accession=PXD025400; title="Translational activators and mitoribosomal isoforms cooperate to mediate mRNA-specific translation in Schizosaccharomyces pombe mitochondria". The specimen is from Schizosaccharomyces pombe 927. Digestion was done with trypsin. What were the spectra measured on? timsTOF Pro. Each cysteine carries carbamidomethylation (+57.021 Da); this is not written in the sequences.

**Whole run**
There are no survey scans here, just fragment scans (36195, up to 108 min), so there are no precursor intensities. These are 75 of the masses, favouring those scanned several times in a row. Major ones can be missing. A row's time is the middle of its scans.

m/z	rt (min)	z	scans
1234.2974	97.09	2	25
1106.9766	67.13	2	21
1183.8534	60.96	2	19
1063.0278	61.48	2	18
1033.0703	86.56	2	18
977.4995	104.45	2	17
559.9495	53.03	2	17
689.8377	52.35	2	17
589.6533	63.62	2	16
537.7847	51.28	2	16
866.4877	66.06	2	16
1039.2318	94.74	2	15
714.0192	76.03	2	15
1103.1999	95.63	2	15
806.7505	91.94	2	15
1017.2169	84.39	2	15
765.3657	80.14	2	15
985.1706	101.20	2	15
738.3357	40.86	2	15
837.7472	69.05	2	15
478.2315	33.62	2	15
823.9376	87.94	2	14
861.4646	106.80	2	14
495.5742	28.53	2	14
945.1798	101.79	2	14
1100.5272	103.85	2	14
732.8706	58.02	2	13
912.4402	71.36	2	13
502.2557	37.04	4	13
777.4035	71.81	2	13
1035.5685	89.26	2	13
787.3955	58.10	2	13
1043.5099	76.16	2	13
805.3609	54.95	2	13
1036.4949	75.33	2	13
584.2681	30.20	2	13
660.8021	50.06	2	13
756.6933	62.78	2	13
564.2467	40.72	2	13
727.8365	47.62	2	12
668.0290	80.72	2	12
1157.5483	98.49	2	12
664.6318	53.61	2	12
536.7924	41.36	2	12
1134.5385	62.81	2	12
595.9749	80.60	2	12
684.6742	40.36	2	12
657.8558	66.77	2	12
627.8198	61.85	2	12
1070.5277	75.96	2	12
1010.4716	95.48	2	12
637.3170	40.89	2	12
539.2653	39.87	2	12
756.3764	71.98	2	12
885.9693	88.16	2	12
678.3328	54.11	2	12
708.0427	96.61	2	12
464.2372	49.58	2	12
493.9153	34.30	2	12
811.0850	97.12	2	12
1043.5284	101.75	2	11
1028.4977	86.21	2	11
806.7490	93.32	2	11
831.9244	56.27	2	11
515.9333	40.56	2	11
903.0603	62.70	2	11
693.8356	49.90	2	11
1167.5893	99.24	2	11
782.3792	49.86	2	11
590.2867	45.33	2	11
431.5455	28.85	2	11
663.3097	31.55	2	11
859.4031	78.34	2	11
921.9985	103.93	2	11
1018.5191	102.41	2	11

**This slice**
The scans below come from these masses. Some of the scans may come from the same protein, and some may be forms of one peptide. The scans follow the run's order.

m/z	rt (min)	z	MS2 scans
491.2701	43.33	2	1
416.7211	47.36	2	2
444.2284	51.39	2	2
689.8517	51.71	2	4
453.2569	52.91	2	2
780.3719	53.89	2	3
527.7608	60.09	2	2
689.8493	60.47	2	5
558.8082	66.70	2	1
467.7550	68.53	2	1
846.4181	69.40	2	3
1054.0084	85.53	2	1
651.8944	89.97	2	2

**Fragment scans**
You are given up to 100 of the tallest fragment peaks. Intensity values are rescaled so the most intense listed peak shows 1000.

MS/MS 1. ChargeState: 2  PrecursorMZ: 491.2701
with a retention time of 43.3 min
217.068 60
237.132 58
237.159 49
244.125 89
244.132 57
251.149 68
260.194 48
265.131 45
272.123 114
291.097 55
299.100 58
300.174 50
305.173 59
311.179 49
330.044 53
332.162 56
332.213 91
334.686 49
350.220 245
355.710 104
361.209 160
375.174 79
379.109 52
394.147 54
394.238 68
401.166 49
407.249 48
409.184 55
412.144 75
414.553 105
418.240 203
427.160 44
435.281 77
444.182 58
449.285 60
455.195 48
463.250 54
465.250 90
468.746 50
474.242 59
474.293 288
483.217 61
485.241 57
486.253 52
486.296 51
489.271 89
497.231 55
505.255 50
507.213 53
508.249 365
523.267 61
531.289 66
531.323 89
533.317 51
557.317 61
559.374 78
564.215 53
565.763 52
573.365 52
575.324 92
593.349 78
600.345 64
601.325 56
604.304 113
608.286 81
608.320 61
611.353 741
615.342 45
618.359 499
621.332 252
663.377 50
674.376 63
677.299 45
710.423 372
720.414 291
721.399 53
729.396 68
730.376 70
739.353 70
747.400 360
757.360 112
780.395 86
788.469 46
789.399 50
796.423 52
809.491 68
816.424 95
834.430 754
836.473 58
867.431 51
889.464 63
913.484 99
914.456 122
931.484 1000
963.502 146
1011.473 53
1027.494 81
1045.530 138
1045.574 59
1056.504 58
Possible peptides:
1) DGVVHLVDK | 99%
Source protein: FAS1 domain-containing protein fsc1 (fsc1, O94439)
Labelled peaks: 361.209 -> y3; 474.293 -> y4; 611.353 -> y5; 710.423 -> y6; 355.710 -> y6++; 809.491 -> y7; 272.123 -> b3; 508.249 -> b5; 621.332 -> b6; 720.414 -> b7; 593.349 -> y5-H2O; 244.132 -> a3; 350.220 -> internal-VHL; 449.285 -> internal-VVHL; 465.250 -> internal-HLVD

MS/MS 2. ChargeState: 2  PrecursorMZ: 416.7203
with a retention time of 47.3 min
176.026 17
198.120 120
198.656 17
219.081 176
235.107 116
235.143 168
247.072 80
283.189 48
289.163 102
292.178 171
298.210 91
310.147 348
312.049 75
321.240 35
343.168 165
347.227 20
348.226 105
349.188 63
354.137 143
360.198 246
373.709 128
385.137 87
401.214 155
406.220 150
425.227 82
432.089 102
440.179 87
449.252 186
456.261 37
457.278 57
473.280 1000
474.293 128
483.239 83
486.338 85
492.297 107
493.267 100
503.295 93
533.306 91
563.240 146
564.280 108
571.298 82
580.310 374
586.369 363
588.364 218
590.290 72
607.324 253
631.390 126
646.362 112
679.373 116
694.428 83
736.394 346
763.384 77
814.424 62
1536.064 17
Possible peptides:
1) DMIIAGGR | 99%
Source protein: FAS1 domain-containing protein fsc1 (fsc1, O94439)
Labelled peaks: 289.163 -> y3; 360.198 -> y4; 473.280 -> y5; 586.369 -> y6; 247.072 -> b2; 343.168 -> y4-NH3; 456.261 -> y5-NH3; 219.081 -> a2; 298.210 -> internal-IIA

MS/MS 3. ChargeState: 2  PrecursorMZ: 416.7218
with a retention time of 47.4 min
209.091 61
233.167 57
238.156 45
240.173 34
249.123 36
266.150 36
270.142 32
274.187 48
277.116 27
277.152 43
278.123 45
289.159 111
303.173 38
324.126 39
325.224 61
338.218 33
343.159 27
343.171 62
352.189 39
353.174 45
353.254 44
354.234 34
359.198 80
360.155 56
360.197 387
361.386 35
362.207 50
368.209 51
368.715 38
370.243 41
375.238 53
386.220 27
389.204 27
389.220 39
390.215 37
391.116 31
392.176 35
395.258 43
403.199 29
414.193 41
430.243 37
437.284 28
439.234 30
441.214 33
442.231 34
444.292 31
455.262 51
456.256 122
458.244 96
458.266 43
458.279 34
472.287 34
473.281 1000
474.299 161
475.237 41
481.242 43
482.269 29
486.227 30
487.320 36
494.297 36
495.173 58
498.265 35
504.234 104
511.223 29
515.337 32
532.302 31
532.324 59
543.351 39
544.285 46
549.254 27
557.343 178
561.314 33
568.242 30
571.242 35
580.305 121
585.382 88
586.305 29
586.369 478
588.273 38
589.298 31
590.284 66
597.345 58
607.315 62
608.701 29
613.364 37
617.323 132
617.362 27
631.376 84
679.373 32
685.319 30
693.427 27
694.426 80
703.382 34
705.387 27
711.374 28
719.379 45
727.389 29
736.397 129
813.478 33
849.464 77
The same precursor as scan 2 and at about the same time. Shared peaks include that scan's y3, y4, y5 and y6.
Possible peptides:
1) DMIIAGGR | 95%
Source protein: FAS1 domain-containing protein fsc1 (fsc1, O94439)
Labelled peaks: 289.159 -> y3; 360.197 -> y4; 473.281 -> y5; 586.369 -> y6; 360.155 -> b3; 544.285 -> b5; 343.171 -> y4-NH3; 456.256 -> y5-NH3

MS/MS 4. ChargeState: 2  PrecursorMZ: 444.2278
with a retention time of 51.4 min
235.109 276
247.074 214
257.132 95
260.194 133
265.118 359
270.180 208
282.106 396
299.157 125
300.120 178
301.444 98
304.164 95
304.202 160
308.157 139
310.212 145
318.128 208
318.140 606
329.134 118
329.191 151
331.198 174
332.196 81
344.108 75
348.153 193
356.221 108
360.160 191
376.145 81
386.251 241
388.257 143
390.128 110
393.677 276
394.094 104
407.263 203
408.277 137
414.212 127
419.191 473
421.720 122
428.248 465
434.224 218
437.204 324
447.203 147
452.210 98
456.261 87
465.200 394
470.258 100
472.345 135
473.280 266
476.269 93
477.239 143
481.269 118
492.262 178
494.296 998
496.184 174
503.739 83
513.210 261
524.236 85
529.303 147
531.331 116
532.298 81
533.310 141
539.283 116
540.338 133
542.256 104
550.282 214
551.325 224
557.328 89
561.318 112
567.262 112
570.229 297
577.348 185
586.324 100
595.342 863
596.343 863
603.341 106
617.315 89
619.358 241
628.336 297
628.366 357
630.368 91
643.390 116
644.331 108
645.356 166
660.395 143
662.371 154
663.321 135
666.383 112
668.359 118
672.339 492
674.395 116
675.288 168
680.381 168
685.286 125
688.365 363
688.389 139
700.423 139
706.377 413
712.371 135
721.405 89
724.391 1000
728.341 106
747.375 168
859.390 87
Possible peptides:
1) YETSFLK | 99%
Source protein: Nuclear membrane organization protein apq12 (apq12, O94353)
Labelled peaks: 260.194 -> y2; 407.263 -> y3; 494.296 -> y4; 595.342 -> y5; 724.391 -> y6; 706.377 -> y6-H2O; 376.145 -> b3-H2O; 265.118 -> a2

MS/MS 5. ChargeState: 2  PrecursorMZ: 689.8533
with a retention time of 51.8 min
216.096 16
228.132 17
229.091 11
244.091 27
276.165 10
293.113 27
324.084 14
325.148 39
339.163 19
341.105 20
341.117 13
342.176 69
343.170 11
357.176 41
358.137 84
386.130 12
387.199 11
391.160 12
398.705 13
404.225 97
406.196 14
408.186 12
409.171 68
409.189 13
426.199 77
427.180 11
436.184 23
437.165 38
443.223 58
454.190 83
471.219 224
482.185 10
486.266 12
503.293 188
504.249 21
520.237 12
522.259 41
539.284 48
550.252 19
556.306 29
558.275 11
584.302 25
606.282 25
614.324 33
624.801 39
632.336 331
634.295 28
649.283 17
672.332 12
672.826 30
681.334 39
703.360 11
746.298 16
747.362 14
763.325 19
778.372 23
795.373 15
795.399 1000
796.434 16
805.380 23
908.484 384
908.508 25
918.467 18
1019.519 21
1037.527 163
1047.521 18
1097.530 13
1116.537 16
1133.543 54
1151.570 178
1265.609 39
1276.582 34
Possible peptides:
1) INNEIYEVQTR | 99%
Source protein: FAS1 domain-containing protein fsc1 (fsc1, O94439)
Labelled peaks: 276.165 -> y2; 404.225 -> y3; 503.293 -> y4; 632.336 -> y5; 795.399 -> y6; 908.484 -> y7; 1037.527 -> y8; 1151.570 -> y9; 1265.609 -> y10; 228.132 -> b2; 342.176 -> b3; 471.219 -> b4; 584.302 -> b5; 747.362 -> b6; 387.199 -> y3-NH3; 486.266 -> y4-NH3; 614.324 -> y5-H2O; 778.372 -> y6-NH3; 1019.519 -> y8-H2O; 624.801 -> y10-NH3++; 325.148 -> b3-NH3; 454.190 -> b4-NH3; 443.223 -> a4; 556.306 -> a5; 681.334 -> parent-NH3++; 216.096 -> internal-NE-CO; 229.091 -> internal-NN; 244.091 -> internal-NE; 293.113 -> internal-YE; 339.163 -> internal-NEI-H2O; 357.176 -> internal-NEI; 358.137 -> internal-NNE; 406.196 -> internal-EIY; 520.237 -> internal-NEIY

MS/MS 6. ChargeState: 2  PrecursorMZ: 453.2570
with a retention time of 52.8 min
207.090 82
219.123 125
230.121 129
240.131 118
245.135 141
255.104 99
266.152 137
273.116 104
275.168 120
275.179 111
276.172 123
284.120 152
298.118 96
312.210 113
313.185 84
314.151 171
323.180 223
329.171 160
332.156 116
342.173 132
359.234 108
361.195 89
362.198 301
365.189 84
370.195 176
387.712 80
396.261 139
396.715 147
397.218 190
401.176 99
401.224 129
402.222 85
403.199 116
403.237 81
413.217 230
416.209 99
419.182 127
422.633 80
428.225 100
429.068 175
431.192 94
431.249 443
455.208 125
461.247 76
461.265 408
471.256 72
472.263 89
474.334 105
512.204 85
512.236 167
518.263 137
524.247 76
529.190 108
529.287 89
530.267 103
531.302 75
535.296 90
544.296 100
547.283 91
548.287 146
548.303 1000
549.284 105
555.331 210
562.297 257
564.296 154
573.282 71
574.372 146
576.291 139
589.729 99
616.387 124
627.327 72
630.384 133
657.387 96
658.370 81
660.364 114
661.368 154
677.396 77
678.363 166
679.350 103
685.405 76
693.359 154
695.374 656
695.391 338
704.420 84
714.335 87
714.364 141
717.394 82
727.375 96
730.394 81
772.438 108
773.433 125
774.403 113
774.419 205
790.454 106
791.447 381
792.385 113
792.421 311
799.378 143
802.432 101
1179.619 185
Possible peptides:
1) LPFSVSQK | 99%
Source protein: FAS1 domain-containing protein fsc1 (fsc1, O94439)
Labelled peaks: 275.168 -> y2; 362.198 -> y3; 461.265 -> y4; 548.303 -> y5; 695.374 -> y6; 792.421 -> y7; 396.715 -> y7++; 774.419 -> y7-H2O; 387.712 -> y7-H2O++; 314.151 -> internal-PFS-H2O; 332.156 -> internal-PFS

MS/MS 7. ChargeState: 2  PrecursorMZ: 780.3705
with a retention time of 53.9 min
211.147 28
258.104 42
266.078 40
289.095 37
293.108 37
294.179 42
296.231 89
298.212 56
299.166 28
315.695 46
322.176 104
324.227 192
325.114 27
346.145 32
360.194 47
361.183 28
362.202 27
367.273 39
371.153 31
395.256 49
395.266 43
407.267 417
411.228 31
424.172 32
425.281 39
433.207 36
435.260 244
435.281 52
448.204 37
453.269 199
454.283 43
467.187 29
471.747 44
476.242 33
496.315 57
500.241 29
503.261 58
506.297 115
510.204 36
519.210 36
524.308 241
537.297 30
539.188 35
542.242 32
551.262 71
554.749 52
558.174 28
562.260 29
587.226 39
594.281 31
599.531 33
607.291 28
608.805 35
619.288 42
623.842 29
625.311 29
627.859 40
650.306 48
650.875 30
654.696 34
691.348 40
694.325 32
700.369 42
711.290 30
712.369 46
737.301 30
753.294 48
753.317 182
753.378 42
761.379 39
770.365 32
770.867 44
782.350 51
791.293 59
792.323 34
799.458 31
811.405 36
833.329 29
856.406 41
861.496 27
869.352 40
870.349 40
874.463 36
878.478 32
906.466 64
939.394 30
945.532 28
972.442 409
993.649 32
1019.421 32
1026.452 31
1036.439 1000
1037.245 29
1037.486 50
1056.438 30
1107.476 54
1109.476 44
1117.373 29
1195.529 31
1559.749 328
Possible peptides:
1) EPLLAPADSDTM[Oxidation]AGR | 90%
Source protein: FAS1 domain-containing protein fsc1 (fsc1, O94439)
Labelled peaks: 551.262 -> y5; 753.317 -> y7; 939.394 -> y9; 1036.439 -> y10; 1107.476 -> y11; 453.269 -> b4; 524.308 -> b5; 972.442 -> y10-CH4SO; 1019.421 -> y10-NH3; 510.204 -> y10-NH3++; 322.176 -> b3-H2O; 435.260 -> b4-H2O; 506.297 -> b5-H2O; 496.315 -> a5; 1559.749 -> parent; 298.212 -> internal-LLA; 324.227 -> internal-PLL; 395.266 -> internal-PLLA

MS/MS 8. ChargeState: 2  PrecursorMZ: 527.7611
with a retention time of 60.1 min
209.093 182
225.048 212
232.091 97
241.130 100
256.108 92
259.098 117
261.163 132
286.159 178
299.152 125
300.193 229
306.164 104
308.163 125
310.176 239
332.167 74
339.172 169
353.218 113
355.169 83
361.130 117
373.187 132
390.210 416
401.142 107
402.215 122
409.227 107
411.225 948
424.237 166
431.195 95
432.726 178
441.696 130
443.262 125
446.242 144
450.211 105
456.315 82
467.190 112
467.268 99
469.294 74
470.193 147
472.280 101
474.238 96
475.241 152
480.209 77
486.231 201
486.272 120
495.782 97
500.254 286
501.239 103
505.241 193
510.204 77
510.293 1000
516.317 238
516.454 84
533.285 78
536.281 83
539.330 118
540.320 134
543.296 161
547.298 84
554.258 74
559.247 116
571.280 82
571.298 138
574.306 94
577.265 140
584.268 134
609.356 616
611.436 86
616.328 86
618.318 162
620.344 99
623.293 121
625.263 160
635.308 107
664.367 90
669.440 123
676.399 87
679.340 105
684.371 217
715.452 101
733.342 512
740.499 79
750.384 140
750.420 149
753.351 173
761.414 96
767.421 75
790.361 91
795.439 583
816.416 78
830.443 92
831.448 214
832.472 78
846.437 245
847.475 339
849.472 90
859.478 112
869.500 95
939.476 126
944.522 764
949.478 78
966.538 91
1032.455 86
Possible peptides:
1) DGSWVVTYK | 99%
Source protein: Thiol-specific monooxygenase (fmo1, Q9HFE4)
Labelled peaks: 310.176 -> y2; 411.225 -> y3; 510.293 -> y4; 609.356 -> y5; 795.439 -> y6; 939.476 -> y8; 432.726 -> y7-H2O++; 232.091 -> a3; 300.193 -> internal-VVT; 373.187 -> internal-SWV; 486.272 -> internal-WVVT

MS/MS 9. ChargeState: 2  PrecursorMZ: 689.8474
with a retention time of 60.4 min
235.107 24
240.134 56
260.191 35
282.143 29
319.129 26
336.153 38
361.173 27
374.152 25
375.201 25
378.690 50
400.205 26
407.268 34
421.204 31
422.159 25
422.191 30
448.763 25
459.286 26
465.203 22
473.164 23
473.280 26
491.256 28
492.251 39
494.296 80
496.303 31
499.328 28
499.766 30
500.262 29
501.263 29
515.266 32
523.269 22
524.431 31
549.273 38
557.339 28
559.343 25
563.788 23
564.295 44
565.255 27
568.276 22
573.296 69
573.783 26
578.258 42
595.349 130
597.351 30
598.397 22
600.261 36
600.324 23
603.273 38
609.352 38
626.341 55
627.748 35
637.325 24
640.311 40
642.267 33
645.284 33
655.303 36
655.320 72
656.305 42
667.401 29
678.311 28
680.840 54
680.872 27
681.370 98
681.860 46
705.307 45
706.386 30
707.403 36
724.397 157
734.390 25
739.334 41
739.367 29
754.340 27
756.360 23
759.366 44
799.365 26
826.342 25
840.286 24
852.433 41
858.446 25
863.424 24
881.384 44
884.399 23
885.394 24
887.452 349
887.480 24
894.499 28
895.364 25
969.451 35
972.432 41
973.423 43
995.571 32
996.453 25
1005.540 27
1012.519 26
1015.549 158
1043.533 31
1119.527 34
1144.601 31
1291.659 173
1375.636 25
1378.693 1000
Against scan 4, this peptide measures about 491.24 Da heavier. The peaks in common include that scan's y3, y4, y5 and y6.
Possible peptides:
1) SFEKYETSFLK | 99%
Source protein: Nuclear membrane organization protein apq12 (apq12, O94353)
Labelled peaks: 407.268 -> y3; 494.296 -> y4; 595.349 -> y5; 724.397 -> y6; 887.452 -> y7; 1015.549 -> y8; 1144.601 -> y9; 1291.659 -> y10; 235.107 -> b2; 492.251 -> b4; 655.303 -> b5; 885.394 -> b7; 972.432 -> b8; 706.386 -> y6-H2O; 499.766 -> y8-NH3++; 563.788 -> y9-H2O++; 564.295 -> y9-NH3++; 637.325 -> y10-H2O++; 336.153 -> a3; 680.840 -> parent-H2O++; 1378.693 -> parent; 465.203 -> internal-ETSF; 568.276 -> internal-FEKY

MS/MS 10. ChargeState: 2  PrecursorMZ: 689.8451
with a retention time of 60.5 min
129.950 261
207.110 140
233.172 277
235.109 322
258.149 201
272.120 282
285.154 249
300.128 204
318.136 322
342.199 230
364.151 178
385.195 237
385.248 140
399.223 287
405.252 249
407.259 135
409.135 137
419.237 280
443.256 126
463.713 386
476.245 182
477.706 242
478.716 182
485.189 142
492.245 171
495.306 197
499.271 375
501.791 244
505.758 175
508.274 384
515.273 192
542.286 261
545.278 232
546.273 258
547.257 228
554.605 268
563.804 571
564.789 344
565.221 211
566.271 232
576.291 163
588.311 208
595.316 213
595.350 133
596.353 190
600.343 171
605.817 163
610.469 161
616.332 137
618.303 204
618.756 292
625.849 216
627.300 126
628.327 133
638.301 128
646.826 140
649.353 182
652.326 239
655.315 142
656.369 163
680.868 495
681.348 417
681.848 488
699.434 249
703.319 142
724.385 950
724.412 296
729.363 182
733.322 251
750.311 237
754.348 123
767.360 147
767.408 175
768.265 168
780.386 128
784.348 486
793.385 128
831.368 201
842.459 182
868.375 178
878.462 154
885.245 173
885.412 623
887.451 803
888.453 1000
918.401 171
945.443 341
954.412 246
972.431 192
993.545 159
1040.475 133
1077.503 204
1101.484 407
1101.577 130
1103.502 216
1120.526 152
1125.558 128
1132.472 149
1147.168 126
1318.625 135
Same precursor as scan 9 and at about the same time. The peaks in common include that scan's b4, b5, b7, b8, y3, y5, y6 and y7.
Possible peptides:
1) SFEKYETSFLK | 99%
Source protein: Nuclear membrane organization protein apq12 (apq12, O94353)
Labelled peaks: 407.259 -> y3; 595.350 -> y5; 724.385 -> y6; 887.451 -> y7; 508.274 -> y8++; 235.109 -> b2; 364.151 -> b3; 492.245 -> b4; 655.315 -> b5; 784.348 -> b6; 885.412 -> b7; 972.431 -> b8; 499.271 -> y8-H2O++; 868.375 -> b7-NH3; 954.412 -> b8-H2O; 477.706 -> b8-H2O++; 1101.484 -> b9-H2O; 207.110 -> a2; 681.348 -> parent-NH3++; 681.848 -> parent-NH3++ M+1

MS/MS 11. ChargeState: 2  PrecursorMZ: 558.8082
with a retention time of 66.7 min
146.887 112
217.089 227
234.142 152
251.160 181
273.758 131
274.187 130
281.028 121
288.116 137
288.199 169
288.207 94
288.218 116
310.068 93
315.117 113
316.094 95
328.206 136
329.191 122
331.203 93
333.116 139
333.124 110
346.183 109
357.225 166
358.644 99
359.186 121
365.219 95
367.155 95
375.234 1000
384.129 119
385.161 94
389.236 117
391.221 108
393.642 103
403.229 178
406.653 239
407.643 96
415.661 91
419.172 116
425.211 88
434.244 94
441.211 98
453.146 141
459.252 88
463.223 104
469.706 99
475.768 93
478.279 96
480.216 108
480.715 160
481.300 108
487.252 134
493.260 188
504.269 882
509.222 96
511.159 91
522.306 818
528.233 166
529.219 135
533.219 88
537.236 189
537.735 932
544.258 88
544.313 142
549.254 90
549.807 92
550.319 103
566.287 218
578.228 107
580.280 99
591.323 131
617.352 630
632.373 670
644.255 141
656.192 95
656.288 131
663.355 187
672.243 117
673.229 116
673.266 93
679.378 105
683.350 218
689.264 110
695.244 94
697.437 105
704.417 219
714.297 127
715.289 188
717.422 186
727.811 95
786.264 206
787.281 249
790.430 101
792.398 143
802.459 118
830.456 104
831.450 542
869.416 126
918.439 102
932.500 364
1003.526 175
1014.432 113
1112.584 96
Possible peptides:
1) LATDVLDIEK | 75%
Source protein: Thiol-specific monooxygenase (fmo1, Q9HFE4), if the peptide is right
Labelled peaks: 389.236 -> y3; 504.269 -> y4; 617.352 -> y5; 831.450 -> y7; 932.500 -> y8; 1003.526 -> y9; 493.260 -> y9-H2O++; 549.807 -> parent-H2O++

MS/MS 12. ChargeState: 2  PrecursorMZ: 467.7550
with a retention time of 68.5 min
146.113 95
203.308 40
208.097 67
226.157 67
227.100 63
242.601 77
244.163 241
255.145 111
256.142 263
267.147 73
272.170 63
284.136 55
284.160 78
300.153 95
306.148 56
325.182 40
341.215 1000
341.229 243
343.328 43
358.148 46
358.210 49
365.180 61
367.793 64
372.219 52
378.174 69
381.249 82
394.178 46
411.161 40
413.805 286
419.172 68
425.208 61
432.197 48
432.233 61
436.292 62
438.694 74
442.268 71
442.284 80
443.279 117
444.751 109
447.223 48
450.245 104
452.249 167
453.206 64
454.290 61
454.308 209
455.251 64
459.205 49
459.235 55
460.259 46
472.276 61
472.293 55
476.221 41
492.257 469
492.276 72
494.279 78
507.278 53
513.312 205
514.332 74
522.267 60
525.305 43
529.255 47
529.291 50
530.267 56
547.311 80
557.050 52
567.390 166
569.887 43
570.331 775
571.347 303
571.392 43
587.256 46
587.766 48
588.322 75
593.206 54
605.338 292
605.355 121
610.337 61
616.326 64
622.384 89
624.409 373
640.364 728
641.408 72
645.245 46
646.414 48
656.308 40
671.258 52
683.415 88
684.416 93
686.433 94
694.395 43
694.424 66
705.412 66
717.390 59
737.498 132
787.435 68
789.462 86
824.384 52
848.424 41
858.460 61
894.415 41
Possible peptides:
1) FFGIEPPK | 98%
Source protein: Thiol-specific monooxygenase (fmo1, Q9HFE4)
Labelled peaks: 244.163 -> y2; 341.215 -> y3; 640.364 -> y6; 787.435 -> y7; 226.157 -> y2-H2O; 452.249 -> y4-H2O; 267.147 -> a2; 459.235 -> parent-NH3++; 447.223 -> internal-FGIE

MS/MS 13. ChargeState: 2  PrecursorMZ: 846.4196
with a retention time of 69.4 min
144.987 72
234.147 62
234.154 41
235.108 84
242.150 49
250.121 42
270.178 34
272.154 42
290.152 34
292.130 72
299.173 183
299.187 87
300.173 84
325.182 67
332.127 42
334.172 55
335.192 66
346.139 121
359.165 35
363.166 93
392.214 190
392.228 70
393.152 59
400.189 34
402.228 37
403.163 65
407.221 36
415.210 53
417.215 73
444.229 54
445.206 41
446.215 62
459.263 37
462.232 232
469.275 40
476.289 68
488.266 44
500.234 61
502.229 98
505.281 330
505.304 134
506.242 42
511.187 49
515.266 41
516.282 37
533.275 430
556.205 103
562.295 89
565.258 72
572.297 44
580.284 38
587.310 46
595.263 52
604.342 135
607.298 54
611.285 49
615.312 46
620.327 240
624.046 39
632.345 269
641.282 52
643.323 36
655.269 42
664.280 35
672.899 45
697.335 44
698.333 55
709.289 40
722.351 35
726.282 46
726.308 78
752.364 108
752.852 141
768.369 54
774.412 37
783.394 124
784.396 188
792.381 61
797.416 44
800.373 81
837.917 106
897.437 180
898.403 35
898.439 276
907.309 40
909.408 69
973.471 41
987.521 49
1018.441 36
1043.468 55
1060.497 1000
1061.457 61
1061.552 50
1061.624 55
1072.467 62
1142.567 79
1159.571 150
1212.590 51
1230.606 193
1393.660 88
Possible peptides:
1) GLQYAVYNYDISASK | 99%
Source protein: Putative cell agglutination protein SPAPB2C8.01 (SPAPB2C8.01, Q9C0Y2)
Labelled peaks: 234.147 -> y2; 392.214 -> y4; 505.304 -> y5; 620.327 -> y6; 783.394 -> y7; 897.437 -> y8; 1060.497 -> y9; 1159.571 -> y10; 580.284 -> y10++; 1230.606 -> y11; 1393.660 -> y12; 697.335 -> y12++; 299.173 -> b3; 462.232 -> b4; 533.275 -> b5; 632.345 -> b6; 488.266 -> y5-NH3; 1043.468 -> y9-NH3; 1212.590 -> y11-H2O; 607.298 -> y11-NH3++; 752.364 -> y13-H2O++; 752.852 -> y13-NH3++; 444.229 -> b4-H2O; 445.206 -> b4-NH3; 515.266 -> b5-H2O; 615.312 -> b6-NH3; 505.281 -> a5; 837.917 -> parent-NH3++; 235.108 -> internal-YA; 242.150 -> internal-LQ; 292.130 -> internal-QY; 363.166 -> internal-QYA; 556.205 -> internal-YNYD

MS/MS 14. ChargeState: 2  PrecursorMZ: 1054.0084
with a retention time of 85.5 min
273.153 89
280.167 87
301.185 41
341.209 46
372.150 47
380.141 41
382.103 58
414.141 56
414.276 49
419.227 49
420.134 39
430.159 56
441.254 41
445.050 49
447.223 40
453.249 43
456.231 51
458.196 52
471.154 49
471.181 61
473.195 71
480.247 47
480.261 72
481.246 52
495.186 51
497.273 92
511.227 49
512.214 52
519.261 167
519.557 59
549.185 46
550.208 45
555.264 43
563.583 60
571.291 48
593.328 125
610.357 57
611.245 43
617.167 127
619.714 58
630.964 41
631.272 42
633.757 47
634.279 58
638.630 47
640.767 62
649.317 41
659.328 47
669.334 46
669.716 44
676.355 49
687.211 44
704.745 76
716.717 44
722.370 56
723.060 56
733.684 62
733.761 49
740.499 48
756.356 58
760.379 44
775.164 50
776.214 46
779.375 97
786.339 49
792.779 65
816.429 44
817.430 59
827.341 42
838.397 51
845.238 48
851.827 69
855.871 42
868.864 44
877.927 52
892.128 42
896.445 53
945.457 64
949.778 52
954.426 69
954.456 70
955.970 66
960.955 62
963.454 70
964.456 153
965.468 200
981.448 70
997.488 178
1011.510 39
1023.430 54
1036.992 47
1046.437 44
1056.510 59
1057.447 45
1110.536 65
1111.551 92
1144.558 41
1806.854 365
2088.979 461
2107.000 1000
Possible peptides:
1) QATPVLEEEFPSPYWGEK | 90%
Source protein: Thiol-specific monooxygenase (fmo1, Q9HFE4)
Labelled peaks: 519.261 -> y4; 779.375 -> y6; 963.454 -> y8; 1110.536 -> y9; 1806.854 -> y15; 954.456 -> y16++; 497.273 -> b5; 610.357 -> b6; 997.488 -> b9; 1144.558 -> b10; 945.457 -> y8-H2O; 981.448 -> y17-NH3++; 480.247 -> b5-NH3; 593.328 -> b6-NH3; 722.370 -> b7-NH3; 273.153 -> a3; 2107.000 -> parent

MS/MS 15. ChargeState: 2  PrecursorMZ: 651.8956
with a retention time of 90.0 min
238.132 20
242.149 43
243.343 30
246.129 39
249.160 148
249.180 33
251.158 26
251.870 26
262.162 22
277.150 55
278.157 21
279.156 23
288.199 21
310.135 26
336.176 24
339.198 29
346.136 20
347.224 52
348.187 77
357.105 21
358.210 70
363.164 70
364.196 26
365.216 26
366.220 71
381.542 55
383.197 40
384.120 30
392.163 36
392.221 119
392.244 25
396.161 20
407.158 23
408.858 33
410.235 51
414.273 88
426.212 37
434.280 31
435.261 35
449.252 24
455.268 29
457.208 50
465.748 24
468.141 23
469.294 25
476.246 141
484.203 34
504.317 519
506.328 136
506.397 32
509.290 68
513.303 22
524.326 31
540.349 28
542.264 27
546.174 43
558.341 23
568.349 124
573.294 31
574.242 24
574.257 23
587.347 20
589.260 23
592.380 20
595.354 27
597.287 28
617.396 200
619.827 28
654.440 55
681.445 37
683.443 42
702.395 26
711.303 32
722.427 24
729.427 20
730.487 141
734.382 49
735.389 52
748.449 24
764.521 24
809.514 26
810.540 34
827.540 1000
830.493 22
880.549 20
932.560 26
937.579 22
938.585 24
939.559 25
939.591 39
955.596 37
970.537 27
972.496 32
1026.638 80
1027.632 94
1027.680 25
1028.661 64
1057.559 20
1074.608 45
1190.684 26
Possible peptides:
1) IYAQPLLPFIK | 99%
Source protein: Thiol-specific monooxygenase (fmo1, Q9HFE4)
Labelled peaks: 504.317 -> y4; 617.396 -> y5; 730.487 -> y6; 827.540 -> y7; 414.273 -> y7++; 955.596 -> y8; 1026.638 -> y9; 595.354 -> y10++; 277.150 -> b2; 348.187 -> b3; 476.246 -> b4; 573.294 -> b5; 938.585 -> y8-NH3; 249.160 -> a2; 358.210 -> internal-LPF; 363.164 -> internal-YAQ; 568.349 -> internal-PLLPF

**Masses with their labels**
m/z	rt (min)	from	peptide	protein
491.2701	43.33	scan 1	DGVVHLVDK	fsc1
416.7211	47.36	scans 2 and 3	DMIIAGGR	fsc1
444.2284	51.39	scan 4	YETSFLK	apq12
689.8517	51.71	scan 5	INNEIYEVQTR	fsc1
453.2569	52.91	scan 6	LPFSVSQK	fsc1
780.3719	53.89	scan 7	EPLLAPADSDTM[Oxidation]AGR	fsc1
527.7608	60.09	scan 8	DGSWVVTYK	fmo1
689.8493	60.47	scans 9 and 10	SFEKYETSFLK	apq12
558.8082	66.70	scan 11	LATDVLDIEK (uncertain)	fmo1, if the peptide is right
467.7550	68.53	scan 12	FFGIEPPK	fmo1
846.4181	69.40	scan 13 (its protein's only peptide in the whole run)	GLQYAVYNYDISASK	SPAPB2C8.01 (rests on one peptide)
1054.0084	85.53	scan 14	QATPVLEEEFPSPYWGEK	fmo1
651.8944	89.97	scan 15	IYAQPLLPFIK	fmo1

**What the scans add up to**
- Scans 1, 2, 3, 5, 6 and 7: 5 peptides of FAS1 domain-containing protein fsc1 (fsc1, O94439). These scans cover residues 530-540, 546-554, 557-572 and 706-720 of its 728 residues.
- Scans 4, 9 and 10: 2 peptides of Nuclear membrane organization protein apq12 (apq12, O94353). These scans cover residues 37-47 of its 115 residues.
- Scans 8, 12, 14 and 15: 4 peptides of Thiol-specific monooxygenase (fmo1, Q9HFE4). These scans cover residues 123-133, 145-153, 408-425 and 440-447 of its 447 residues. Scan 11 may belong here too.